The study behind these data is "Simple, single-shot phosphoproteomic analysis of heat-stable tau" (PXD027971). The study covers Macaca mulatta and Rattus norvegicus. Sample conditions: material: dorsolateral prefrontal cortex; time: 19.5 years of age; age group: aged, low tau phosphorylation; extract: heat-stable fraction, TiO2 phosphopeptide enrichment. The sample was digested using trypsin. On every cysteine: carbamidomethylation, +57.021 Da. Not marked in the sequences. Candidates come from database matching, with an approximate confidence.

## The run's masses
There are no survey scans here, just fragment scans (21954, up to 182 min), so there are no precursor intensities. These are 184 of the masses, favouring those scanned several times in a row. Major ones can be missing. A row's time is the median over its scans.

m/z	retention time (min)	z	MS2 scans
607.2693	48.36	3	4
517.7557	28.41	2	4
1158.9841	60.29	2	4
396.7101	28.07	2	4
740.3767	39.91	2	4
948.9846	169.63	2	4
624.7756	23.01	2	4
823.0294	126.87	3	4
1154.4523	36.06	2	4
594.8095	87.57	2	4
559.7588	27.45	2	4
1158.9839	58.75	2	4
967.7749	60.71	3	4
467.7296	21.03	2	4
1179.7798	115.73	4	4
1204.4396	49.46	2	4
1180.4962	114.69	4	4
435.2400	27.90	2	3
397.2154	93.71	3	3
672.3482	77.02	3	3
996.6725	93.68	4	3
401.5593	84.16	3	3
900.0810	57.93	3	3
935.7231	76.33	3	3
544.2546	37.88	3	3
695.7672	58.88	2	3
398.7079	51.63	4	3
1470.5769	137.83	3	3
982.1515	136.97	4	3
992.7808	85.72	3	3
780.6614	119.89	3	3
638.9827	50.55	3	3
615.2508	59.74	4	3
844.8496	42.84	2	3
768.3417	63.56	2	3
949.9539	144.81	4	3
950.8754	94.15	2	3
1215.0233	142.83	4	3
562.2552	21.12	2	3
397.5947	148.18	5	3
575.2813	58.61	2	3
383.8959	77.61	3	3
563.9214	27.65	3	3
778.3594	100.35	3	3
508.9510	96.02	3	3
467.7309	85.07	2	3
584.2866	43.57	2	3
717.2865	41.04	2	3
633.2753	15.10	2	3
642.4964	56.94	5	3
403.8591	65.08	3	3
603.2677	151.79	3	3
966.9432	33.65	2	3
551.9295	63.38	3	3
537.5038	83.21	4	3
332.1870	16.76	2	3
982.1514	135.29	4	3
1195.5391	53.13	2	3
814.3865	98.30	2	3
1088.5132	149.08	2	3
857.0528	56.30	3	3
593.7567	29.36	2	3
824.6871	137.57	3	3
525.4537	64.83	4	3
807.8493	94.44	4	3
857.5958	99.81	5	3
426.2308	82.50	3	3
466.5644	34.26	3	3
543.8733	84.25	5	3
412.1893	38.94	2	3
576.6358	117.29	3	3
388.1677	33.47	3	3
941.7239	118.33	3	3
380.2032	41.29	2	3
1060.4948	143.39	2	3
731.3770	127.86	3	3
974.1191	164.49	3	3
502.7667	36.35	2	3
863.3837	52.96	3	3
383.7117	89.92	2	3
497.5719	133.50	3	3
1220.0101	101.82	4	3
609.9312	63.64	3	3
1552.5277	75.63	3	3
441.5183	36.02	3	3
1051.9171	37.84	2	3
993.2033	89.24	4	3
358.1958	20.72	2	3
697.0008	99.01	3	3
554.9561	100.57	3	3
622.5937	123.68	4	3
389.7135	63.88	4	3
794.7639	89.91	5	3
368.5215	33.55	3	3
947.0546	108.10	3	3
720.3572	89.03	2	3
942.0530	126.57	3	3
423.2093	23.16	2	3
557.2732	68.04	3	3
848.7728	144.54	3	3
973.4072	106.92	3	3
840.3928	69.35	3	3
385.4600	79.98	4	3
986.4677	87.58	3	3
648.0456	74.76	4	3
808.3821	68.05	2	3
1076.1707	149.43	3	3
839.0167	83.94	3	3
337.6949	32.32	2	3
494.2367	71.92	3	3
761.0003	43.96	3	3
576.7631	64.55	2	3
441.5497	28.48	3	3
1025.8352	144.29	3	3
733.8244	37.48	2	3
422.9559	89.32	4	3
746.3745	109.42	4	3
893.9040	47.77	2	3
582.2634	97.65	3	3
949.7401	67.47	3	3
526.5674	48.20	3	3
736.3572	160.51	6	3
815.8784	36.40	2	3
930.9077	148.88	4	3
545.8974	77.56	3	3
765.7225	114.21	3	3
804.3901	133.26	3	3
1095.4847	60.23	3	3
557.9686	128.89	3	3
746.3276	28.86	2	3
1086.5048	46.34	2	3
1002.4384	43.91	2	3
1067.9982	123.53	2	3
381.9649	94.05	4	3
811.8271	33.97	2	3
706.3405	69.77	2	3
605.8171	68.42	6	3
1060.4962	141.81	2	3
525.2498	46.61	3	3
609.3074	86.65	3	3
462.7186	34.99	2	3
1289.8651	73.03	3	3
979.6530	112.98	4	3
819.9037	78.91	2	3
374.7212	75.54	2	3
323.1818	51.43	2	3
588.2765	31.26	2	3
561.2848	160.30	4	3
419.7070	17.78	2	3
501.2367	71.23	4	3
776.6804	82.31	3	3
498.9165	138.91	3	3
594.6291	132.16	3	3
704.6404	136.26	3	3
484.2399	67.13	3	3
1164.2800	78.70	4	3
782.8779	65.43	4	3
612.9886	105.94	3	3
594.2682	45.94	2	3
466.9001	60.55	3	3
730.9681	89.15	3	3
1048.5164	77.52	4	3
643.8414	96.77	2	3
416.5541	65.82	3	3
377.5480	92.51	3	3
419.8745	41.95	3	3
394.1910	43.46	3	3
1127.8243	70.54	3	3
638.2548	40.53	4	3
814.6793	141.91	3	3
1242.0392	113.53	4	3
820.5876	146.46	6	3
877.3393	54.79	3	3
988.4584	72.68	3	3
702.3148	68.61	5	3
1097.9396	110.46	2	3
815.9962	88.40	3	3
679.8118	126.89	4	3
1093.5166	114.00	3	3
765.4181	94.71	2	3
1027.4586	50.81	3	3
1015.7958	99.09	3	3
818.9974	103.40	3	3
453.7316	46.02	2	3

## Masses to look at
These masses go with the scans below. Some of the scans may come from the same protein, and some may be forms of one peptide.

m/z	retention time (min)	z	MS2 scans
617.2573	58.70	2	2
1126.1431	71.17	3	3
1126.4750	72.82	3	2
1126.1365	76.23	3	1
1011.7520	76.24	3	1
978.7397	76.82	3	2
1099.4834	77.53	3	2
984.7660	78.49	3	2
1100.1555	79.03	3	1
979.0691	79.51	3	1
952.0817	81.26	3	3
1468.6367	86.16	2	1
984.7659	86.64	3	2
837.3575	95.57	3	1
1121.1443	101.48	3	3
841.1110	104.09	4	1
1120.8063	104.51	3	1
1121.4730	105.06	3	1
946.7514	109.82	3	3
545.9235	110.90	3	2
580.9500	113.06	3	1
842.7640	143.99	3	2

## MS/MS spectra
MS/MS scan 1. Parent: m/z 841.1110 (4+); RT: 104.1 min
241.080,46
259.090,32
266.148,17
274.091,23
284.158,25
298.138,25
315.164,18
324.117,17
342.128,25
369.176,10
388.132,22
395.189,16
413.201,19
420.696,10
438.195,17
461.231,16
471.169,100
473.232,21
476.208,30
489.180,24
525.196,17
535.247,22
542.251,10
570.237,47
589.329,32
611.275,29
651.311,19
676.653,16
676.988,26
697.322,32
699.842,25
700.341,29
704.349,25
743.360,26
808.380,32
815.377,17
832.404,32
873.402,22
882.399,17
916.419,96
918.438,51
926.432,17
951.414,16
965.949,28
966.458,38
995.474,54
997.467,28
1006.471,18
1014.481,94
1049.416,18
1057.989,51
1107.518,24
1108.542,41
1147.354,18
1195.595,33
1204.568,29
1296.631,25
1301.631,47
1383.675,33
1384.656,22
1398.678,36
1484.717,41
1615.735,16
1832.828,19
Call: SEKQS(ph)S(ph)PDQVSPVSEMTSTSLYQDKQEGK at M+1 - 0.95
Source protein: Microtubule-associated protein 1B (EGK_16567, G7MU92)
Fragment annotation: y(4) = 461.231; y(5) +K = 589.329; y(6) +D = 704.349; y(7) +Q = 832.404; y(8) +Y = 995.474; y(9) +L = 1108.542; y(10) +S = 1195.595; y(11) +T = 1296.631; y(12) +S = 1383.675; y(13) +T = 1484.717; y(14) +M = 1615.735; y(14)^2 = 808.380; y(16)^2 +SE = 916.419; y(16)^3 = 611.275; y(17)^2 +V = 965.949; y(18)^2 +P = 1014.481; y(18)^3 = 676.653; y(19)^2 +S = 1057.989; y(20)^2 +V = 1107.518; b(4) = 473.232; b(9) = 1147.354; y(3)-H2O = 315.164; y(7)-NH3 = 815.377; b(5)-H3PO4 = 542.251; b(9)-H3PO4^2 = 525.196; internal-VSP-H2O = 266.148; internal-VSP = 284.158; internal-PVSE = 413.201; internal-YQDK = 535.247; y(18)^3 13C = 676.988; y(17)^2 13C = 966.458

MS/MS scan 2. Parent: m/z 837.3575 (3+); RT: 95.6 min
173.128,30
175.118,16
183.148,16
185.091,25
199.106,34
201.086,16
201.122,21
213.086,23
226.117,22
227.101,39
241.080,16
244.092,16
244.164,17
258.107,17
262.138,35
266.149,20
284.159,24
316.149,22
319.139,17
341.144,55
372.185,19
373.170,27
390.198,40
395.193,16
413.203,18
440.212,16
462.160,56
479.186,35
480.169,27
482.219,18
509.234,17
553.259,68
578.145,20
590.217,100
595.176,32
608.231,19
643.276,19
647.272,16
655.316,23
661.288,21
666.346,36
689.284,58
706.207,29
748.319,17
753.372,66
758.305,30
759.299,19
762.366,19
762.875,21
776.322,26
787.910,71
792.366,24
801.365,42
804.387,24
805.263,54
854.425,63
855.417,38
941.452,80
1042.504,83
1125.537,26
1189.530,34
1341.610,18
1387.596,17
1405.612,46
Call: QSS(ph)PDQVSPVSEM(ox)TSTSLYQDK - 0.75 / QS(ph)SPDQVSPVSEM(ox)TSTSLYQDK - 0.20
The site of the modification is ambiguous.
Source protein: Microtubule-associated protein 1B (EGK_16567, G7MU92)
Fragment annotation, taking the likeliest candidate: y(2) +DK = 262.138; y(3) +Q = 390.198; y(4) +Y = 553.259; y(5) +L = 666.346; y(6) +S = 753.372; y(7) +T = 854.425; y(8) +S = 941.452; y(9) +T = 1042.504; y(10) +M(ox) = 1189.530; y(12) +SE = 1405.612; y(14)^2 +PV = 801.365; b(5) = 595.176; y(3)-H2O = 372.185; y(3)-NH3 = 373.170; y(10)-CH4SO = 1125.537; y(12)-CH4SO = 1341.610; y(12)-H2O = 1387.596; y(14)-H2O^2 = 792.366; b(5)-NH3 = 578.145; b(6)-NH3 = 706.207; b(7)-NH3 = 805.263; internal-SL-CO = 173.128; internal-SP = 185.091; internal-SL = 201.122; internal-PD = 213.086; internal-DQ = 244.092; internal-VSP-H2O = 266.149; internal-VSP = 284.159; internal-VSE = 316.149; internal-PDQ = 341.144; internal-PVSE = 413.203; internal-PDQV = 440.212; internal-PVSEM(ox)T = 661.288

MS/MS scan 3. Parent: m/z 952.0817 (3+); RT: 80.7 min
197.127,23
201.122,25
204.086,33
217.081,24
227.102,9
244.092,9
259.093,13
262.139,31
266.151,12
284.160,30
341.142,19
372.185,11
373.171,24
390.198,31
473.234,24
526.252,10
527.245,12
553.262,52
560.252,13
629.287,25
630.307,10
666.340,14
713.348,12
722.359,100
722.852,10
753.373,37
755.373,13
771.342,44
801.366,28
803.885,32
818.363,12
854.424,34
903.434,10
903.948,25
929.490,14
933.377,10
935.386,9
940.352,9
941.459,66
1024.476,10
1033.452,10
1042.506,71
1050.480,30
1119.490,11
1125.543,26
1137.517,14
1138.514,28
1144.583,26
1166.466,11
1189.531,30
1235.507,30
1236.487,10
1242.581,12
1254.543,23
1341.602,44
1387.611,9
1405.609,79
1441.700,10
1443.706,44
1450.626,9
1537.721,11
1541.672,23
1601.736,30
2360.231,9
Call: SEKQSS(ph)PDQVSPVSEM(ox)TSTSLYQDK - 0.70 / SEKQS(ph)SPDQVSPVSEM(ox)TSTSLYQDK - 0.30
The site of the modification is ambiguous.
Source protein: Microtubule-associated protein 1B (EGK_16567, G7MU92)
Fragment annotation, taking the likeliest candidate: y(2) +DK = 262.139; y(3) +Q = 390.198; y(4) +Y = 553.262; y(5) +L = 666.340; y(6) +S = 753.373; y(7) +T = 854.424; y(8) +S = 941.459; y(9) +T = 1042.506; y(10) +M(ox) = 1189.531; y(12) +SE = 1405.609; y(14) +PV = 1601.736; y(14)^2 = 801.366; b(2) +SE = 217.081; b(4) +KQ = 473.234; b(10) = 1166.466; y(3)-H2O = 372.185; y(3)-NH3 = 373.171; y(9)-H2O = 1024.476; y(10)-CH4SO = 1125.543; y(12)-H2O = 1387.611; b(6)-H3PO4 = 629.287; b(11)-H2O = 1235.507; b(11)-NH3 = 1236.487; internal-PV = 197.127; internal-SL = 201.122; internal-DQ = 244.092; internal-VSP-H2O = 266.151; internal-VSP = 284.160; internal-PDQ = 341.142; internal-PDQVS = 527.245

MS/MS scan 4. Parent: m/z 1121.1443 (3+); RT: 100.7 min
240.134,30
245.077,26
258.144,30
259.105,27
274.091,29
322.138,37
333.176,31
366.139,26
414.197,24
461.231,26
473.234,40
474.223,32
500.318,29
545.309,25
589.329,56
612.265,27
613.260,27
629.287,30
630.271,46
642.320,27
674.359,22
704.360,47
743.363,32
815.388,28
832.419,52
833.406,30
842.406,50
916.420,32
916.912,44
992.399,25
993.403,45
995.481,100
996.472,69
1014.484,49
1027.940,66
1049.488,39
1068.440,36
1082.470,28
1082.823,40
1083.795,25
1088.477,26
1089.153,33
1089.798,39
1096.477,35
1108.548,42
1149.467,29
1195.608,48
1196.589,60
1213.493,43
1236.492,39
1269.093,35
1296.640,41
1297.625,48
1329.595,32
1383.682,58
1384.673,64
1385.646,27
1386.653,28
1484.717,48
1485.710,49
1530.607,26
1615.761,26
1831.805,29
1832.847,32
Call: SEKQSS(ph)PDQVS(ph)PVSEMTSTSLYQDKQEGK at M+1 - 0.55 / SEKQS(ph)SPDQVS(ph)PVSEMTSTSLYQDKQEGK at M+1 - 0.20 / SEKQS(ph)SPDQ(deam)VS(ph)PVSEMTSTSLYQDKQEGK - 0.15
Source protein: Microtubule-associated protein 1B (EGK_16567, G7MU92)
Fragment annotation, taking the likeliest candidate: y(3) +EGK = 333.176; y(4) +Q = 461.231; y(5) +K = 589.329; y(6) +D = 704.360; y(7) +Q = 832.419; y(8) +Y = 995.481; y(9) +L = 1108.548; y(10) +S = 1195.608; y(11) +T = 1296.640; y(12) +S = 1383.682; y(13) +T = 1484.717; y(14) +M = 1615.761; y(16) +SE = 1831.805; y(16)^2 = 916.420; y(18)^2 +PV = 1014.484; b(4) = 473.234; y(7)-NH3 = 815.388; b(6)-H3PO4 = 629.287; b(10)-NH3 = 1149.467; y(12) 13C = 1384.673; y(13) 13C = 1485.710

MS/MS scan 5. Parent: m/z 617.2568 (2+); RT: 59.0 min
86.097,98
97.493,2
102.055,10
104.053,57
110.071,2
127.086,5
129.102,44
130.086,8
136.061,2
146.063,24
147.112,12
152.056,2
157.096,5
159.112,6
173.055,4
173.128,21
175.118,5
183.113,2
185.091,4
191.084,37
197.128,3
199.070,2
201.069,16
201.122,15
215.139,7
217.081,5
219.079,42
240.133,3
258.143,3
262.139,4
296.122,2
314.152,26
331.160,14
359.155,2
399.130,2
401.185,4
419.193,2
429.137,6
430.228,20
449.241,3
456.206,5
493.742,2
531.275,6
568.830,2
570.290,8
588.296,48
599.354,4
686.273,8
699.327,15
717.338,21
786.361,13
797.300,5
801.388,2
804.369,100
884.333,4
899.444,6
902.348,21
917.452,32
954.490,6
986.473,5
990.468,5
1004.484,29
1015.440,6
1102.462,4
Call: MSISEGTVS(ph)DK - 0.99
Source protein: Microtubule-associated protein 1B (EGK_16567, G7MU92)
Fragment annotation: y(1) +K = 147.112; y(2) +D = 262.139; y(3) +S(ph) = 429.137; y(6) +GTV = 686.273; y(8) +SE = 902.348; y(9) +I = 1015.440; y(10) +S = 1102.462; b(2) +MS = 219.079; b(4) +IS = 419.193; y(1)-H2O = 129.102; y(1)-NH3 = 130.086; y(3)-H3PO4 = 331.160; y(4)-H3PO4 = 430.228; y(5)-H3PO4 = 531.275; y(6)-H3PO4 = 588.296; y(7)-H3PO4 = 717.338; y(7)-H2O = 797.300; y(8)-H3PO4 = 804.369; y(8)-H2O = 884.333; y(9)-H3PO4 = 917.452; y(10)-H3PO4 = 1004.484; b(2)-H2O = 201.069; b(3)-H2O = 314.152; b(4)-H2O = 401.185; a(2) = 191.084; internal-SI-CO = 173.128; internal-SI-H2O = 183.113; internal-SE-H2O = 199.070; internal-SI = 201.122; internal-SE = 217.081; internal-GTV-H2O = 240.133; internal-GTV = 258.143; imm L/I = 86.097; imm E = 102.055; imm M = 104.053

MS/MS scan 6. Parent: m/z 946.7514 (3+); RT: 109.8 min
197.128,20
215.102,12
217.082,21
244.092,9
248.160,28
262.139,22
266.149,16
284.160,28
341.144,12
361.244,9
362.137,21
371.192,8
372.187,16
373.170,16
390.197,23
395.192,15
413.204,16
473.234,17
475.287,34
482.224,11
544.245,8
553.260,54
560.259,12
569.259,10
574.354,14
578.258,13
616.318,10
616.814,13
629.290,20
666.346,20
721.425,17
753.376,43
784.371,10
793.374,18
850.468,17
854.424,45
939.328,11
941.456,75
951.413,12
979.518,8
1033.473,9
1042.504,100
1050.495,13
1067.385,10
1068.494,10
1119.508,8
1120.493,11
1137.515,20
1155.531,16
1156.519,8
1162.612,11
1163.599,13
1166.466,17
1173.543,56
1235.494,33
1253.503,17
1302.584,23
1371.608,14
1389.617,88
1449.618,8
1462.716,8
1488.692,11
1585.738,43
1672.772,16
Call: SEKQSS(ph)PDQVSPVSEMTSTSLYQDK - 0.90 / SEKQS(ph)SPDQVSPVSEMTSTSLYQDK - 0.05
The site of the modification is ambiguous.
Source protein: Microtubule-associated protein 1B (EGK_16567, G7MU92)
Fragment annotation, taking the likeliest candidate: y(2) +DK = 262.139; y(3) +Q = 390.197; y(4) +Y = 553.260; y(5) +L = 666.346; y(6) +S = 753.376; y(7) +T = 854.424; y(8) +S = 941.456; y(9) +T = 1042.504; y(10) +M = 1173.543; y(11) +E = 1302.584; y(12) +S = 1389.617; y(13) +V = 1488.692; y(14) +P = 1585.738; y(14)^2 = 793.374; y(15) +S = 1672.772; b(2) +SE = 217.082; b(4) +KQ = 473.234; b(10) = 1166.466; b(11) +S = 1253.503; b(13) +PV = 1449.618; y(3)-H2O = 372.187; y(3)-NH3 = 373.170; y(10)-NH3 = 1156.519; y(12)-H2O = 1371.608; b(6)-H3PO4 = 629.290; b(10)-H3PO4 = 1068.494; b(11)-H3PO4 = 1155.531; b(11)-H2O = 1235.494; b(15)-H3PO4^2 = 784.371; internal-PV = 197.128; internal-DQ = 244.092; internal-VSP-H2O = 266.149; internal-VSP = 284.160; internal-PDQ = 341.144; internal-EMT = 362.137; internal-SPVS = 371.192; internal-PVSE = 413.204; internal-PVSEM = 544.245

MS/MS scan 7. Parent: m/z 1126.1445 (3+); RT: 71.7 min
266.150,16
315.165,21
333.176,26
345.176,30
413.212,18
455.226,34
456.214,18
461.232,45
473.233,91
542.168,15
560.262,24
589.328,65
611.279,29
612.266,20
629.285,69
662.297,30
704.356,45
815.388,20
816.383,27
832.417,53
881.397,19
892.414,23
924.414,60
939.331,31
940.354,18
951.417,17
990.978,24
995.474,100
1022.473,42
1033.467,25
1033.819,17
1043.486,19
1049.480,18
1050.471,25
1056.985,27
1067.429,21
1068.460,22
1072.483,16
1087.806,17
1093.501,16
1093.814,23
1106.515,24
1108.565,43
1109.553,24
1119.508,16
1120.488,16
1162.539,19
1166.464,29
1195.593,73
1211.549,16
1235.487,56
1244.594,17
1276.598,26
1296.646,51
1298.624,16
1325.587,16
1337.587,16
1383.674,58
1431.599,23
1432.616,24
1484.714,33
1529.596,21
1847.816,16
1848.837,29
Call: SEKQSS(ph)PDQVS(ph)PVSEM(ox)TSTSLYQDKQEGK - 0.98
Source protein: Microtubule-associated protein 1B (EGK_16567, G7MU92)
Fragment annotation: y(3) +EGK = 333.176; y(4) +Q = 461.232; y(5) +K = 589.328; y(6) +D = 704.356; y(7) +Q = 832.417; y(8) +Y = 995.474; y(9) +L = 1108.565; y(10) +S = 1195.593; y(11) +T = 1296.646; y(12) +S = 1383.674; y(13) +T = 1484.714; y(14)^2 +M(ox) = 816.383; y(16) +SE = 1847.816; y(16)^2 = 924.414; y(18)^2 +PV = 1022.473; y(23)^2 = 1325.587; b(3) +SEK = 345.176; b(4) +Q = 473.233; b(5) +S = 560.262; b(8) +S(ph)PD = 939.331; b(10) +QV = 1166.464; b(13) +S(ph)PV = 1529.596; y(3)-H2O = 315.165; y(7)-NH3 = 815.388; y(16)-CH4SO^2 = 892.414; y(19)-H3PO4^2 = 1056.985; y(20)-H3PO4^2 = 1106.515; y(23)-H3PO4^2 = 1276.598; b(4)-H2O = 455.226; b(4)-NH3 = 456.214; b(6)-H3PO4 = 629.285; b(11)-H3PO4 = 1235.487; b(13)-H3PO4 = 1431.599; prec-H3PO4^3 = 1093.501

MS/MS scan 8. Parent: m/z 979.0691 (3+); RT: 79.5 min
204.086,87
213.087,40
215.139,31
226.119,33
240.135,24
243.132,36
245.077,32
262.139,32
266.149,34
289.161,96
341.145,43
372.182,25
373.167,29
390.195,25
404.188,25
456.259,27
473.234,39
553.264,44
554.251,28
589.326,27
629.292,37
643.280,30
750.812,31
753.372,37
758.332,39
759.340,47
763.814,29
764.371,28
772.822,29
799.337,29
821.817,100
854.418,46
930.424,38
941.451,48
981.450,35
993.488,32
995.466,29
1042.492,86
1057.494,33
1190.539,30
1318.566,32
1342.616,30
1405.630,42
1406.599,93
Call: SEKQSS(ph)PDQVS(ph)PVSEM(ox)TSTSLYQDK at M+1 - 0.60 / SEKQS(ph)SPDQVS(ph)PVSEM(ox)TSTSLYQDK at M+1 - 0.15
The site of the modification is ambiguous.
Source protein: Microtubule-associated protein 1B (EGK_16567, G7MU92), if the peptide is right
Fragment annotation, taking the likeliest candidate: y(2) +DK = 262.139; y(3) +Q = 390.195; y(4) +Y = 553.264; y(6) +SL = 753.372; y(7) +T = 854.418; y(8) +S = 941.451; y(9) +T = 1042.492; y(11) +EM(ox) = 1318.566; y(12) +S = 1405.630; b(4) = 473.234; y(3)-H2O = 372.182; y(3)-NH3 = 373.167; b(6)-H3PO4 = 629.292; internal-PDQ = 341.145

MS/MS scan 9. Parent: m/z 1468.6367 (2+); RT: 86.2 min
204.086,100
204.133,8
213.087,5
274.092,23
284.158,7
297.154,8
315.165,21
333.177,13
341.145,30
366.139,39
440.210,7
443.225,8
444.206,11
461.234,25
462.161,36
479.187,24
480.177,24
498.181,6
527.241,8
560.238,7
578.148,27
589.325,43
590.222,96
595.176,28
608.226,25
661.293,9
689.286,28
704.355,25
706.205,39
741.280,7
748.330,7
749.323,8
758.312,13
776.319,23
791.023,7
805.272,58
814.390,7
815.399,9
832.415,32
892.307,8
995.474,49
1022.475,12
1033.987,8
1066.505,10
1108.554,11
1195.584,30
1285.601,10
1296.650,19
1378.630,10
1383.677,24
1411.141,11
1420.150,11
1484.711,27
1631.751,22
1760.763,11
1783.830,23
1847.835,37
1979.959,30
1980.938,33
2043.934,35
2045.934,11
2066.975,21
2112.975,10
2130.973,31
Against scan 7, the neutral mass is about 440.15 Da lighter. Recurring here: scan 7's y(6), y(7), y(8), y(9), y(10), y(11), y(12) and y(13).
Call: QSS(ph)PDQVSPVSEMTSTSLYQDKQEGK - 0.65 / QS(ph)SPDQVSPVSEMTSTSLYQDKQEGK - 0.25
The site of the modification is ambiguous.
Source protein: Microtubule-associated protein 1B (EGK_16567, G7MU92)
Fragment annotation, taking the likeliest candidate: y(2) +GK = 204.133; y(3) +E = 333.177; y(4) +Q = 461.234; y(5) +K = 589.325; y(6) +D = 704.355; y(7) +Q = 832.415; y(8) +Y = 995.474; y(9) +L = 1108.554; y(10) +S = 1195.584; y(11) +T = 1296.650; y(12) +S = 1383.677; y(13) +T = 1484.711; b(5) = 595.176; y(3)-H2O = 315.165; y(4)-H2O = 443.225; y(4)-NH3 = 444.206; y(7)-H2O = 814.390; y(7)-NH3 = 815.399; b(5)-NH3 = 578.148; b(6)-NH3 = 706.205; b(7)-NH3 = 805.272; b(8)-NH3 = 892.307; internal-VSP = 284.158; internal-PDQ = 341.145; internal-PDQV = 440.210; internal-PDQVS = 527.241

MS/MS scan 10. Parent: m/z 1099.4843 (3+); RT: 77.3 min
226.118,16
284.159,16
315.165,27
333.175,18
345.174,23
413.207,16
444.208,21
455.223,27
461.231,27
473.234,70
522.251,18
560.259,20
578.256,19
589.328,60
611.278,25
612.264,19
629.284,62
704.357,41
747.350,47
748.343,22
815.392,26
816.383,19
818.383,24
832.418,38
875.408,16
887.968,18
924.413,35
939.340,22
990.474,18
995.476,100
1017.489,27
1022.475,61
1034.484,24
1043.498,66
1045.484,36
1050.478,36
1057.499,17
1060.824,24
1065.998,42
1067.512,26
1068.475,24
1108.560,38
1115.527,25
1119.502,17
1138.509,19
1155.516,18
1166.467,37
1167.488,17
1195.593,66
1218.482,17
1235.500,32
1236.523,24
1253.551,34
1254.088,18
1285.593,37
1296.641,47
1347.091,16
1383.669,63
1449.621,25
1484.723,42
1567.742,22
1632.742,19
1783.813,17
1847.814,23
Against scan 7, the neutral mass is about 79.98 Da lighter. Shared peaks include scan 7's y(10), y(11), y(12), y(13), y(14)^2, y(16), y(16)^2 and y(18)^2. Shifted by that mass, divided by the ion's charge: that scan's b(13) to 1449.621, y(23)^2 to 1285.593.
Call: SEKQSS(ph)PDQVSPVSEM(ox)TSTSLYQDKQEGK - 0.95
Source protein: Microtubule-associated protein 1B (EGK_16567, G7MU92)
Fragment annotation: y(3) +EGK = 333.175; y(4) +Q = 461.231; y(5) +K = 589.328; y(6) +D = 704.357; y(7) +Q = 832.418; y(8) +Y = 995.476; y(9) +L = 1108.560; y(10) +S = 1195.593; y(11) +T = 1296.641; y(12) +S = 1383.669; y(13) +T = 1484.723; y(14)^2 +M(ox) = 816.383; y(16) +SE = 1847.814; y(16)^2 = 924.413; y(18)^2 +PV = 1022.475; y(19)^2 +S = 1065.998; y(20)^2 +V = 1115.527; y(23)^2 +PDQ = 1285.593; b(3) +SEK = 345.174; b(4) +Q = 473.234; b(5) +S = 560.259; b(8) +S(ph)PD = 939.340; b(10) +QV = 1166.467; b(13) +SPV = 1449.621; y(3)-H2O = 315.165; y(4)-NH3 = 444.208; y(7)-NH3 = 815.392; y(18)-CH4SO^2 = 990.474; b(4)-H2O = 455.223; b(6)-H3PO4 = 629.284; b(11)-H3PO4 = 1155.516; b(11)-H2O = 1235.500; internal-VSP = 284.159

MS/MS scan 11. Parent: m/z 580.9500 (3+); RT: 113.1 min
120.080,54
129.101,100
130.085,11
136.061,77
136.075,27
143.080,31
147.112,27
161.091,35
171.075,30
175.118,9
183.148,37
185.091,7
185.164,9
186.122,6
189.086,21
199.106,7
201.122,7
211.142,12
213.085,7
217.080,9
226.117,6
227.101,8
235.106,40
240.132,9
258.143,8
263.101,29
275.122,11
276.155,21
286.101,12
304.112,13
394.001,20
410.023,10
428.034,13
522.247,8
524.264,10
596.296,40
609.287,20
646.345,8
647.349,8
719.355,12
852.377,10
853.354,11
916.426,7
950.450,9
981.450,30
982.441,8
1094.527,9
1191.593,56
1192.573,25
Call: STDFVPIKEDFGQ(deam)EK - 0.95
Source protein: Microtubule-associated protein 1B (EGK_16567, G7MU92)
Fragment annotation: y(1) +K = 147.112; y(2) +E = 276.155; y(5) +FGQ(deam) = 609.287; y(7) +ED = 853.354; y(8) +K = 981.450; y(9) +I = 1094.527; y(10) +P = 1191.593; y(10)^2 = 596.296; y(12)^2 +FV = 719.355; b(2) +ST = 189.086; b(3) +D = 304.112; y(1)-H2O = 129.101; y(1)-NH3 = 130.085; y(2)-H2O = 258.143; b(2)-H2O = 171.075; b(3)-H2O = 286.101; a(2) = 161.091; internal-PI-CO = 183.148; internal-PI = 211.142; internal-TD = 217.080; internal-DF-CO = 235.106; internal-DF = 263.101; imm F = 120.080

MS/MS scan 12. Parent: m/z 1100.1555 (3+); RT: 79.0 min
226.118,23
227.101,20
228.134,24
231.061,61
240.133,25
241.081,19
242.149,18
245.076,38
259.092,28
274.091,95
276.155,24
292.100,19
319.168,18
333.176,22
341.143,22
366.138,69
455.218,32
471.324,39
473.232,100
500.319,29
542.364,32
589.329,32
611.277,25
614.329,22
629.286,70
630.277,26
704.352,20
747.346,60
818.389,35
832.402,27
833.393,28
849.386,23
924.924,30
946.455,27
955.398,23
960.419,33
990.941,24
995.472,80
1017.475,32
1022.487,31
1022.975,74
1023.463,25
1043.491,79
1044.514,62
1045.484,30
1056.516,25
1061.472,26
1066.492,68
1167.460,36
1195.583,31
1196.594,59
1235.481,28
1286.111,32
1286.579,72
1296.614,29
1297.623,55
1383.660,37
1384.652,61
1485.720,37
Call: SEKQSS(ph)PDQVSPVSEM(ox)TSTSLYQDKQEGK at M+2 - 0.50 / SEKQSSPDQVS(ph)PVSEM(ox)TSTSLYQDKQEGK at M+2 - 0.20 / SEKQS(ph)SPDQVSPVSEM(ox)TSTSLYQDKQEGK at M+2 - 0.15
The site of the modification is ambiguous.
Source protein: Microtubule-associated protein 1B (EGK_16567, G7MU92), if the peptide is right
Fragment annotation, taking the likeliest candidate: y(3) +EGK = 333.176; y(5) +KQ = 589.329; y(6) +D = 704.352; y(7) +Q = 832.402; y(8) +Y = 995.472; y(10) +SL = 1195.583; y(11) +T = 1296.614; y(12) +S = 1383.660; y(18)^2 = 1022.487; b(4) = 473.232; b(4)-H2O = 455.218; b(6)-H3PO4 = 629.286; b(11)-H2O = 1235.481; internal-PDQ = 341.143; y(10) 13C = 1196.594; y(11) 13C = 1297.623; y(12) 13C = 1384.652

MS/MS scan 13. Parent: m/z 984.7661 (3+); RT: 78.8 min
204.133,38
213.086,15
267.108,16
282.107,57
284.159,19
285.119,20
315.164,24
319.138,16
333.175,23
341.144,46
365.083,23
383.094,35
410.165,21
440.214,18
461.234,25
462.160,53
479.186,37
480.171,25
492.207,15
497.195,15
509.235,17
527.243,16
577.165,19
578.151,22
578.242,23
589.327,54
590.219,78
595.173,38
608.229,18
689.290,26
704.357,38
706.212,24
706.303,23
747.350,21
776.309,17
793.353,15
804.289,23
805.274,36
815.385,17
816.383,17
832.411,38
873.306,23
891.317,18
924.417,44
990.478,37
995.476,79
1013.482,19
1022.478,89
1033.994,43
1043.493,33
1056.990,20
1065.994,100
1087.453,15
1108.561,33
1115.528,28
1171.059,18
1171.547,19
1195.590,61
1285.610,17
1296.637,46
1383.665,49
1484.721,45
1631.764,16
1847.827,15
Against scan 10, the neutral mass is about 344.15 Da lighter. The peaks in common include scan 10's y(12), y(13), y(14)^2, y(16), y(16)^2, y(18)^2, y(19)^2 and y(20)^2. Shifted by that mass: scan 10's b(8) to 595.173 (b(5) here).
Call: QSS(ph)PDQVSPVSEM(ox)TSTSLYQDKQEGK - 0.90 / QS(ph)SPDQVSPVSEM(ox)TSTSLYQDKQEGK - 0.10
The site of the modification is ambiguous.
Source protein: Microtubule-associated protein 1B (EGK_16567, G7MU92)
Fragment annotation, taking the likeliest candidate: y(2) +GK = 204.133; y(3) +E = 333.175; y(4) +Q = 461.234; y(5) +K = 589.327; y(6) +D = 704.357; y(7) +Q = 832.411; y(8) +Y = 995.476; y(9) +L = 1108.561; y(10) +S = 1195.590; y(11) +T = 1296.637; y(12) +S = 1383.665; y(13) +T = 1484.721; y(14) +M(ox) = 1631.764; y(14)^2 = 816.383; y(16) +SE = 1847.827; y(16)^2 = 924.417; y(18)^2 +PV = 1022.478; y(19)^2 +S = 1065.994; y(20)^2 +V = 1115.528; b(3) +QSS(ph) = 383.094; b(5) +PD = 595.173; y(3)-H2O = 315.164; y(7)-NH3 = 815.385; y(18)-CH4SO^2 = 990.478; y(19)-CH4SO^2 = 1033.994; y(19)-H2O^2 = 1056.990; b(3)-H3PO4 = 285.119; b(3)-H2O = 365.083; b(5)-H3PO4 = 497.195; b(5)-H2O = 577.165; b(5)-NH3 = 578.151; b(6)-NH3 = 706.212; b(7)-H2O = 804.289; b(7)-NH3 = 805.274; b(8)-H2O = 891.317; internal-PD = 213.086; internal-VSP = 284.159; internal-PDQ = 341.144; internal-PDQV = 440.214; internal-PDQVS = 527.243

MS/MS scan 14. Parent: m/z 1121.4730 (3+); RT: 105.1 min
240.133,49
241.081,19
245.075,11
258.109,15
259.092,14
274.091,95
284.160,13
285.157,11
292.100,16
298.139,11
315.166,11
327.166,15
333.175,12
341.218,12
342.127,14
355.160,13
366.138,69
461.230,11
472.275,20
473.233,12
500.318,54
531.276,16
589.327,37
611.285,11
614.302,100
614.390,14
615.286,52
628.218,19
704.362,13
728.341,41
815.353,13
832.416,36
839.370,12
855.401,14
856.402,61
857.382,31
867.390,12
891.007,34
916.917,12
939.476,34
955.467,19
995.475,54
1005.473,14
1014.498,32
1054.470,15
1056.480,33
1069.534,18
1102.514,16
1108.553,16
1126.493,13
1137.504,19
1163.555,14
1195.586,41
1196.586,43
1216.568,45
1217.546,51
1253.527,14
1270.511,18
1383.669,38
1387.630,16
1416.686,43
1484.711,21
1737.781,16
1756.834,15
Call: SEKQSSPDQVS(ph)PVS(ph)EMTSTSLYQDKQEGK at M+2 - 0.60 / SEKQSS(ph)PDQVSPVS(ph)EMTSTSLYQDKQEGK at M+2 - 0.10
The site of the modification is ambiguous.
Source protein: Microtubule-associated protein 1B (EGK_16567, G7MU92), if the peptide is right
Fragment annotation, taking the likeliest candidate: y(3) +EGK = 333.175; y(4) +Q = 461.230; y(5) +K = 589.327; y(6) +D = 704.362; y(7) +Q = 832.416; y(8) +Y = 995.475; y(9) +L = 1108.553; y(10) +S = 1195.586; y(12) +ST = 1383.669; y(13) +T = 1484.711; y(18)^2 = 1054.470; b(4) = 473.233; y(3)-H2O = 315.166; y(18)-H3PO4^2 = 1005.473; b(3)-H2O = 327.166; y(10) 13C = 1196.586

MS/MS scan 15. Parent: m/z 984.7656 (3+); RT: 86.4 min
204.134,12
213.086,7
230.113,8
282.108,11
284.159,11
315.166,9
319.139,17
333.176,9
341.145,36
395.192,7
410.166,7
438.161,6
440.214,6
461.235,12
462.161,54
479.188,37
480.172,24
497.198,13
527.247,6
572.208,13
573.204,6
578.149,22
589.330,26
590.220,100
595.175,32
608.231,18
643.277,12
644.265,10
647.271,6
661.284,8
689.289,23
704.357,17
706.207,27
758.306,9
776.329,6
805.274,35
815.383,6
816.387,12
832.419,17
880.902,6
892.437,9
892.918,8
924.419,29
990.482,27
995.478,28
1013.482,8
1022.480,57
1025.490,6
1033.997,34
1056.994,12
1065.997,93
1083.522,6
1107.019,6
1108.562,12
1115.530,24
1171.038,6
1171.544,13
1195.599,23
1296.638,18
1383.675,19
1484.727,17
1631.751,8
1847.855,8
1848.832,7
Same precursor as scan 13, but 8 min later. The peaks in common include that scan's y(12), y(13), y(14), y(14)^2, y(16)^2, y(18)^2, y(19)^2 and y(20)^2.
Call: QSS(ph)PDQVSPVSEM(ox)TSTSLYQDKQEGK - 0.75 / QS(ph)SPDQVSPVSEM(ox)TSTSLYQDKQEGK - 0.25
The site of the modification is ambiguous.
Source protein: Microtubule-associated protein 1B (EGK_16567, G7MU92)
Fragment annotation, taking the likeliest candidate: y(2) +GK = 204.134; y(3) +E = 333.176; y(4) +Q = 461.235; y(5) +K = 589.330; y(6) +D = 704.357; y(7) +Q = 832.419; y(8) +Y = 995.478; y(9) +L = 1108.562; y(10) +S = 1195.599; y(11) +T = 1296.638; y(12) +S = 1383.675; y(13) +T = 1484.727; y(14) +M(ox) = 1631.751; y(14)^2 = 816.387; y(15)^2 +E = 880.902; y(16)^2 +S = 924.419; y(18)^2 +PV = 1022.480; y(19)^2 +S = 1065.997; y(20)^2 +V = 1115.530; b(5) = 595.175; y(3)-H2O = 315.166; y(7)-NH3 = 815.383; y(18)-CH4SO^2 = 990.482; y(18)-H2O^2 = 1013.482; y(19)-CH4SO^2 = 1033.997; y(19)-H2O^2 = 1056.994; y(20)-NH3^2 = 1107.019; y(21)-NH3^2 = 1171.038; b(5)-H3PO4 = 497.198; b(5)-NH3 = 578.149; b(6)-NH3 = 706.207; b(7)-NH3 = 805.274; internal-PD = 213.086; internal-VSP = 284.159; internal-PDQ = 341.145; internal-PDQV = 440.214; internal-PDQVS = 527.247; internal-PVSEM(ox)T = 661.284; y(21)-NH3^2 13C = 1171.544

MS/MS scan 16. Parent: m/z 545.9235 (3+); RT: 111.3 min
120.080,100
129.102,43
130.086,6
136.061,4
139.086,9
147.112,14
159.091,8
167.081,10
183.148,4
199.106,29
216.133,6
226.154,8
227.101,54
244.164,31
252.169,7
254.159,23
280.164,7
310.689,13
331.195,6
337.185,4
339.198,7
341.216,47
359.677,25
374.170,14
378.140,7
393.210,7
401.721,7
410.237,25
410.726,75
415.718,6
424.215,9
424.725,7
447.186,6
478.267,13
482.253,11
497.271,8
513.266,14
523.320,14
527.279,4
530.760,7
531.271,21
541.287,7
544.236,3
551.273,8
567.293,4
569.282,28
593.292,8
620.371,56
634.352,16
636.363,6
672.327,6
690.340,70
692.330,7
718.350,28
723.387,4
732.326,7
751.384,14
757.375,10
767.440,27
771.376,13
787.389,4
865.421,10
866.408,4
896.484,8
Call: PRPMSIS(ph)PPDFSPK - 0.98
Source protein: Microtubule-associated protein 1B (EGK_16567, G7MU92)
Fragment annotation: y(1) +K = 147.112; y(2) +P = 244.164; y(3) +S = 331.195; y(4) +F = 478.267; y(5) +D = 593.292; y(6) +P = 690.340; y(7) +P = 787.389; b(2) +PR = 254.159; b(4) +PM = 482.253; b(5) +S = 569.282; y(1)-H2O = 129.102; y(1)-NH3 = 130.086; y(2)-H2O = 226.154; y(6)-H2O = 672.327; b(5)-H2O = 551.273; b(7)-H3PO4 = 751.384; b(8)-H3PO4^2 = 424.725; b(10)-H3PO4^2 = 530.760; a(5) = 541.287; prec-H3PO4^3 = 513.266; internal-IS(ph)P = 378.140; internal-PDFS = 447.186; internal-PPDFS = 544.236; imm F = 120.080

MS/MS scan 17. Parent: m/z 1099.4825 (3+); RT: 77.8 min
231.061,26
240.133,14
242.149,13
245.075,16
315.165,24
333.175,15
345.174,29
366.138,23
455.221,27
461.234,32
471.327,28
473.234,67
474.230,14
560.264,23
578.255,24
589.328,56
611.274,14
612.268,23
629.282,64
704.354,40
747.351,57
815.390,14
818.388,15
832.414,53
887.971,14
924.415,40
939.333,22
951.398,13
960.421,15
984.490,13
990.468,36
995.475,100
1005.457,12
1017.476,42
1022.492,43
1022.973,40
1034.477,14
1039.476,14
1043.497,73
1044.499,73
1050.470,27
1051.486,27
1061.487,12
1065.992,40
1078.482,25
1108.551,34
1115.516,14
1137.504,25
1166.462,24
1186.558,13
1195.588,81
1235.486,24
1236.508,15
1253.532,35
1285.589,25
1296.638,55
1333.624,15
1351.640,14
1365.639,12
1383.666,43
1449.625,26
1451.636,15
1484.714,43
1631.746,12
Same precursor as scan 10. Recurring here: scan 10's y(10), y(11), y(12), y(13), y(16)^2, y(19)^2, y(20)^2 and y(23)^2.
Call: SEKQSS(ph)PDQVSPVSEM(ox)TSTSLYQDKQEGK - 0.90
Source protein: Microtubule-associated protein 1B (EGK_16567, G7MU92)
Fragment annotation: y(3) +EGK = 333.175; y(4) +Q = 461.234; y(5) +K = 589.328; y(6) +D = 704.354; y(7) +Q = 832.414; y(8) +Y = 995.475; y(9) +L = 1108.551; y(10) +S = 1195.588; y(11) +T = 1296.638; y(12) +S = 1383.666; y(13) +T = 1484.714; y(14) +M(ox) = 1631.746; y(16)^2 +SE = 924.415; y(19)^2 +SPV = 1065.992; y(20)^2 +V = 1115.516; y(23)^2 +PDQ = 1285.589; b(3) +SEK = 345.174; b(4) +Q = 473.234; b(5) +S = 560.264; b(8) +S(ph)PD = 939.333; b(10) +QV = 1166.462; b(13) +SPV = 1449.625; y(3)-H2O = 315.165; y(7)-NH3 = 815.390; b(4)-H2O = 455.221; b(6)-H3PO4 = 629.282; b(11)-H2O = 1235.486; b(13)-H3PO4 = 1351.640

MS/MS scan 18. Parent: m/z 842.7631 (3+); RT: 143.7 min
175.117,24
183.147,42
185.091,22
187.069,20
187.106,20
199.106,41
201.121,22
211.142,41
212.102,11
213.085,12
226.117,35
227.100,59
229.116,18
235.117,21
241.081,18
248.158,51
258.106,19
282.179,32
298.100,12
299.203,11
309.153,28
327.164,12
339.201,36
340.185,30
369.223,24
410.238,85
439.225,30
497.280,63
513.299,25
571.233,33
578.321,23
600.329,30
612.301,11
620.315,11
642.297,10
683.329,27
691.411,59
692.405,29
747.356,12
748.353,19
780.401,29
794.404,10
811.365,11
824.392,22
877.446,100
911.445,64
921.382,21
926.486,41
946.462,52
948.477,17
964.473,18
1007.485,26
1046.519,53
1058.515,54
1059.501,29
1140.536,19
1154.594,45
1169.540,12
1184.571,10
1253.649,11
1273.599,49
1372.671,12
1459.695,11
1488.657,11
Call: KLGDVSPTQIDVSQFGSFKEDTK - 0.90
Source protein: Microtubule-associated protein 1B (EGK_16567, G7MU92)
Fragment annotation: y(2) +TK = 248.158; y(5) +KED = 620.315; y(8) +GSF = 911.445; y(9) +F = 1058.515; y(11) +SQ = 1273.599; y(12) +V = 1372.671; y(18)^2 = 1007.485; b(3) +KLG = 299.203; b(5) +DV = 513.299; b(6) +S = 600.329; b(9) +PTQ = 926.486; b(11) +ID = 1154.594; b(12) +V = 1253.649; y(10)-NH3 = 1169.540; b(3)-NH3 = 282.179; b(4)-NH3^2 = 199.106; b(7)-H2O^2 = 340.185; internal-PTQ-H2O = 309.153; internal-PTQ = 327.164

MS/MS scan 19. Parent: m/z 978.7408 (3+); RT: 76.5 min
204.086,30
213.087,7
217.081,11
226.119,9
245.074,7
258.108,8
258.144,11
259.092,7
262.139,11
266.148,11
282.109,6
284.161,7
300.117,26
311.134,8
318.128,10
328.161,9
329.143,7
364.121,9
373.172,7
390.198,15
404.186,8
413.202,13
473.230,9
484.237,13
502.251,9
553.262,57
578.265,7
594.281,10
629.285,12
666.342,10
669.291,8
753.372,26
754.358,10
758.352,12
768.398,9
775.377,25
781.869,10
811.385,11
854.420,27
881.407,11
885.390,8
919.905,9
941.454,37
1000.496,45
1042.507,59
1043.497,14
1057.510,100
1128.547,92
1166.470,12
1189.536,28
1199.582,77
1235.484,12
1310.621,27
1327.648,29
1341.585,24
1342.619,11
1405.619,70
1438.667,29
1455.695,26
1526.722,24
Relative to scan 6, the neutral mass is about 95.97 Da heavier. The peaks in common include that scan's y(2), y(3), y(4), y(5), y(6), y(7), y(8) and y(9).
Call: SEKQSS(ph)PDQVS(ph)PVSEM(ox)TSTSLYQDK - 0.70 / SEKQS(ph)SPDQVS(ph)PVSEM(ox)TSTSLYQDK - 0.25
The site of the modification is ambiguous.
Source protein: Microtubule-associated protein 1B (EGK_16567, G7MU92)
Fragment annotation, taking the likeliest candidate: y(2) +DK = 262.139; y(3) +Q = 390.198; y(4) +Y = 553.262; y(5) +L = 666.342; y(6) +S = 753.372; y(7) +T = 854.420; y(8) +S = 941.454; y(9) +T = 1042.507; y(10) +M(ox) = 1189.536; y(12) +SE = 1405.619; b(2) +SE = 217.081; b(4) +KQ = 473.230; b(10) = 1166.470; y(3)-NH3 = 373.172; b(6)-H3PO4 = 629.285; b(11)-H3PO4 = 1235.484; internal-PVS-H2O = 266.148; internal-PVS = 284.161; internal-PVSE = 413.202

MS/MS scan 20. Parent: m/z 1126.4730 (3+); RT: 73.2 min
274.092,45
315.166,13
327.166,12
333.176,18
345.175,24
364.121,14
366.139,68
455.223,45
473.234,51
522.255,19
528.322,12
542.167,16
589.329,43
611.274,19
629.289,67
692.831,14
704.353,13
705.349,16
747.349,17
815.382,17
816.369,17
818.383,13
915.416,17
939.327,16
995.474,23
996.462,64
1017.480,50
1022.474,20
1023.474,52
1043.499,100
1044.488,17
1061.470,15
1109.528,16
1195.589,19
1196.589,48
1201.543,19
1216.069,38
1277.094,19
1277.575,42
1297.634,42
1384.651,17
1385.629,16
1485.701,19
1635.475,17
Against scan 7, this peptide measures about 0.99 Da heavier. Shared peaks include scan 7's b(3), b(4), y(3), y(5) and y(6). Shifted by that mass: scan 7's y(8) to 996.462, y(10) to 1196.589, y(11) to 1297.634, y(12) to 1384.651, y(13) to 1485.701.
Call: SEKQS(ph)SPDQVS(ph)PVSEM(ox)TSTSLYQ(deam)DKQEGK - 0.60 / SEKQSS(ph)PDQVS(ph)PVSEM(ox)TSTSLYQDKQEGK at M+1 - 0.20
Source protein: Microtubule-associated protein 1B (EGK_16567, G7MU92), if the peptide is right
Fragment annotation, taking the likeliest candidate: y(3) +EGK = 333.176; y(5) +KQ = 589.329; y(6) +D = 704.353; y(8) +YQ(deam) = 996.462; y(10) +SL = 1196.589; y(11) +T = 1297.634; y(12) +S = 1384.651; y(12)^2 = 692.831; y(13) +T = 1485.701; b(3) +SEK = 345.175; b(4) +Q = 473.234; y(3)-H2O = 315.166; y(7)-H2O = 815.382; y(7)-NH3 = 816.369; y(23)-H3PO4^2 = 1277.094; b(3)-H2O = 327.166; b(4)-H2O = 455.223; b(6)-H3PO4 = 629.289

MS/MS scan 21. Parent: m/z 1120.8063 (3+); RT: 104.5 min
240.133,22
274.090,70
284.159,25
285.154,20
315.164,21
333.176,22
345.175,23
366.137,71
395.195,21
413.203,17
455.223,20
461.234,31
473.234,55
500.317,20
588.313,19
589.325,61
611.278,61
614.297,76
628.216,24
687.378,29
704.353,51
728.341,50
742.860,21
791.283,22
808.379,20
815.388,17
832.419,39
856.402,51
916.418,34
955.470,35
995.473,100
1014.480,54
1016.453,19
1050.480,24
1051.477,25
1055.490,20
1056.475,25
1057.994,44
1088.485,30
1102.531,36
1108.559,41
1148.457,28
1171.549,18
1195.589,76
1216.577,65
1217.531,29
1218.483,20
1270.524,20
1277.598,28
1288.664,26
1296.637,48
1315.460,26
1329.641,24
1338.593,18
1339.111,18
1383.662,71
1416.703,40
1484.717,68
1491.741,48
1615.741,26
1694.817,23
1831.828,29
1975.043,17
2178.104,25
Against scan 7, the neutral mass is about 16.01 Da lighter. The peaks in common include scan 7's y(6), y(7), y(8), y(9), y(10), y(11), y(12) and y(13). Moved by the same mass, divided by the ion's charge: scan 7's y(14)^2 to 808.379, y(16) to 1831.828, y(16)^2 to 916.418, y(18)^2 to 1014.480.
Call: SEKQS(ph)S(ph)PDQVSPVSEMTSTSLYQDKQEGK - 0.90
Source protein: Microtubule-associated protein 1B (EGK_16567, G7MU92)
Fragment annotation: y(3) +EGK = 333.176; y(4) +Q = 461.234; y(5) +K = 589.325; y(6) +D = 704.353; y(7) +Q = 832.419; y(8) +Y = 995.473; y(9) +L = 1108.559; y(10) +S = 1195.589; y(11) +T = 1296.637; y(12) +S = 1383.662; y(13) +T = 1484.717; y(13)^2 = 742.860; y(14) +M = 1615.741; y(14)^2 = 808.379; y(16) +SE = 1831.828; y(16)^2 = 916.418; y(18)^2 +PV = 1014.480; y(19)^2 +S = 1057.994; y(21)^2 +QV = 1171.549; y(23)^2 +PD = 1277.598; b(3) +SEK = 345.175; b(4) +Q = 473.234; y(3)-H2O = 315.164; y(7)-NH3 = 815.388; b(4)-H2O = 455.223; b(10)-H3PO4 = 1148.457; b(11)-H2O = 1315.460; internal-VSP = 284.159; internal-PVSE = 413.203

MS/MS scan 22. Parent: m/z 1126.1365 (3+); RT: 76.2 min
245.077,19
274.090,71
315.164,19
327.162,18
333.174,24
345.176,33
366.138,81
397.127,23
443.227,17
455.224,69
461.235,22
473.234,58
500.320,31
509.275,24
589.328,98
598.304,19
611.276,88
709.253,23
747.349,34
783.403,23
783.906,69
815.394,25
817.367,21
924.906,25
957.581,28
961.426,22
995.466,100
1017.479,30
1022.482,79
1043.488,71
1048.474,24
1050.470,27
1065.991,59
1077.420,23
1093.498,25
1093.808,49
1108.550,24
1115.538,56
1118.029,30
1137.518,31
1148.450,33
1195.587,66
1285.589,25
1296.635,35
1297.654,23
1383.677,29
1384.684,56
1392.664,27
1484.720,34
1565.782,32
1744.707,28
The same precursor as scan 7, but 5 min later. A modification may sit on another residue here, which would move the fragments between the two sites. Shared peaks include scan 7's y(5), y(8), y(9), y(10), y(11), y(12), y(13) and y(18)^2.
Call: SEKQS(ph)S(ph)PDQVSPVSEM(ox)TSTSLYQDKQEGK - 0.85
Source protein: Microtubule-associated protein 1B (EGK_16567, G7MU92)
Fragment annotation: y(3) +EGK = 333.174; y(4) +Q = 461.235; y(5) +K = 589.328; y(8) +YQD = 995.466; y(9) +L = 1108.550; y(10) +S = 1195.587; y(10)^2 = 598.304; y(11) +T = 1296.635; y(12) +S = 1383.677; y(13) +T = 1484.720; y(18)^2 = 1022.482; y(19)^2 +S = 1065.991; y(20)^2 +V = 1115.538; y(23)^2 +PDQ = 1285.589; b(3) +SEK = 345.176; b(4) +Q = 473.234; y(3)-H2O = 315.164; y(4)-H2O = 443.227; y(7)-NH3 = 815.394; b(3)-H2O = 327.162; b(4)-H2O = 455.224; b(6)-H3PO4 = 709.253; b(10)-H3PO4 = 1148.450; prec-H3PO4^3 = 1093.498

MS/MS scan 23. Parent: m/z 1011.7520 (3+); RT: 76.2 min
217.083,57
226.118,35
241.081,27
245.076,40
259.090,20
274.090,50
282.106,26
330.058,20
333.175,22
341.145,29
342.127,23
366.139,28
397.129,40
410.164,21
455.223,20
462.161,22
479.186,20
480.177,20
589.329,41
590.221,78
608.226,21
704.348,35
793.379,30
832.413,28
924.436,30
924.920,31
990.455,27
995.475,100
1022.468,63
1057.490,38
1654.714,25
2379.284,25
Call: QSS(ph)PDQVS(ph)PVSEM(ox)TSTSLYQDKQEGK at M+1 - 0.55 / QS(ph)SPDQVS(ph)PVSEM(ox)TSTSLYQDKQEGK at M+1 - 0.15 / QS(ph)S(ph)PDQVSPVSEM(ox)TSTSLYQDKQEGK at M+1 - 0.10
The site of the modification is ambiguous.
Source protein: Microtubule-associated protein 1B (EGK_16567, G7MU92), if the peptide is right
Fragment annotation, taking the likeliest candidate: y(3) +EGK = 333.175; y(5) +KQ = 589.329; y(6) +D = 704.348; y(7) +Q = 832.413; y(8) +Y = 995.475; y(18)^2 = 1022.468; internal-PDQ = 341.145

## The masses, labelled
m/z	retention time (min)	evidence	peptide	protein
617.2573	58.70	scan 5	MSISEGTVS(ph)DK	Microtubule-associated protein 1B (G7MU92)
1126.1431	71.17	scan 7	SEKQSS(ph)PDQVS(ph)PVSEM(ox)TSTSLYQDKQEGK	Microtubule-associated protein 1B (G7MU92)
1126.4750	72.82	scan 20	SEKQS(ph)SPDQVS(ph)PVSEM(ox)TSTSLYQ(deam)DKQEGK (uncertain)	Microtubule-associated protein 1B (G7MU92), if the peptide is right
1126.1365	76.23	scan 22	SEKQS(ph)S(ph)PDQVSPVSEM(ox)TSTSLYQDKQEGK	Microtubule-associated protein 1B (G7MU92)
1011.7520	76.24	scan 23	QSS(ph)PDQVS(ph)PVSEM(ox)TSTSLYQDKQEGK at M+1 (uncertain)	Microtubule-associated protein 1B (G7MU92), if the peptide is right
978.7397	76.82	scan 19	SEKQSS(ph)PDQVS(ph)PVSEM(ox)TSTSLYQDK (site uncertain)	Microtubule-associated protein 1B (G7MU92)
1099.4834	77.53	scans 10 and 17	SEKQSS(ph)PDQVSPVSEM(ox)TSTSLYQDKQEGK	Microtubule-associated protein 1B (G7MU92)
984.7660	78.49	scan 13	QSS(ph)PDQVSPVSEM(ox)TSTSLYQDKQEGK (site uncertain)	Microtubule-associated protein 1B (G7MU92)
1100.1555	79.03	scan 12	SEKQSS(ph)PDQVSPVSEM(ox)TSTSLYQDKQEGK at M+2 (only a guess)	Microtubule-associated protein 1B (G7MU92), if the peptide is right
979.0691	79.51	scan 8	SEKQSS(ph)PDQVS(ph)PVSEM(ox)TSTSLYQDK at M+1 (uncertain)	Microtubule-associated protein 1B (G7MU92), if the peptide is right
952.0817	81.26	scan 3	SEKQSS(ph)PDQVSPVSEM(ox)TSTSLYQDK (site uncertain)	Microtubule-associated protein 1B (G7MU92)
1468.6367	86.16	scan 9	QSS(ph)PDQVSPVSEMTSTSLYQDKQEGK (site uncertain)	Microtubule-associated protein 1B (G7MU92)
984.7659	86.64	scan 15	QSS(ph)PDQVSPVSEM(ox)TSTSLYQDKQEGK (site uncertain)	Microtubule-associated protein 1B (G7MU92)
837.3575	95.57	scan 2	QSS(ph)PDQVSPVSEM(ox)TSTSLYQDK (site uncertain)	Microtubule-associated protein 1B (G7MU92)
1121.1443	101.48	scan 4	SEKQSS(ph)PDQVS(ph)PVSEMTSTSLYQDKQEGK at M+1 (modification uncertain)	Microtubule-associated protein 1B (G7MU92)
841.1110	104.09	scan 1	SEKQS(ph)S(ph)PDQVSPVSEMTSTSLYQDKQEGK at M+1	Microtubule-associated protein 1B (G7MU92)
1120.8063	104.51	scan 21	SEKQS(ph)S(ph)PDQVSPVSEMTSTSLYQDKQEGK	Microtubule-associated protein 1B (G7MU92)
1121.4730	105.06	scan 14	SEKQSSPDQVS(ph)PVS(ph)EMTSTSLYQDKQEGK at M+2 (uncertain)	Microtubule-associated protein 1B (G7MU92), if the peptide is right
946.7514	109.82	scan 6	SEKQSS(ph)PDQVSPVSEMTSTSLYQDK (site uncertain)	Microtubule-associated protein 1B (G7MU92)
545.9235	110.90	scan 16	PRPMSIS(ph)PPDFSPK	Microtubule-associated protein 1B (G7MU92)
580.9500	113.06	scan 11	STDFVPIKEDFGQ(deam)EK	Microtubule-associated protein 1B (G7MU92)
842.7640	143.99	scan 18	KLGDVSPTQIDVSQFGSFKEDTK	Microtubule-associated protein 1B (G7MU92)

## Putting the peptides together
- Scans 1, 2, 3, 4, 5, 6, 7, 9, 10, 11, 13, 15, 16, 17, 18, 19, 21 and 22: 8 peptides of Microtubule-associated protein 1B (EGK_16567, G7MU92). These scans cover residues 1433-1476, 1496-1529 and 1614-1627 of its 2468 residues. Scans 8, 12, 14, 20 and 23 may belong here too.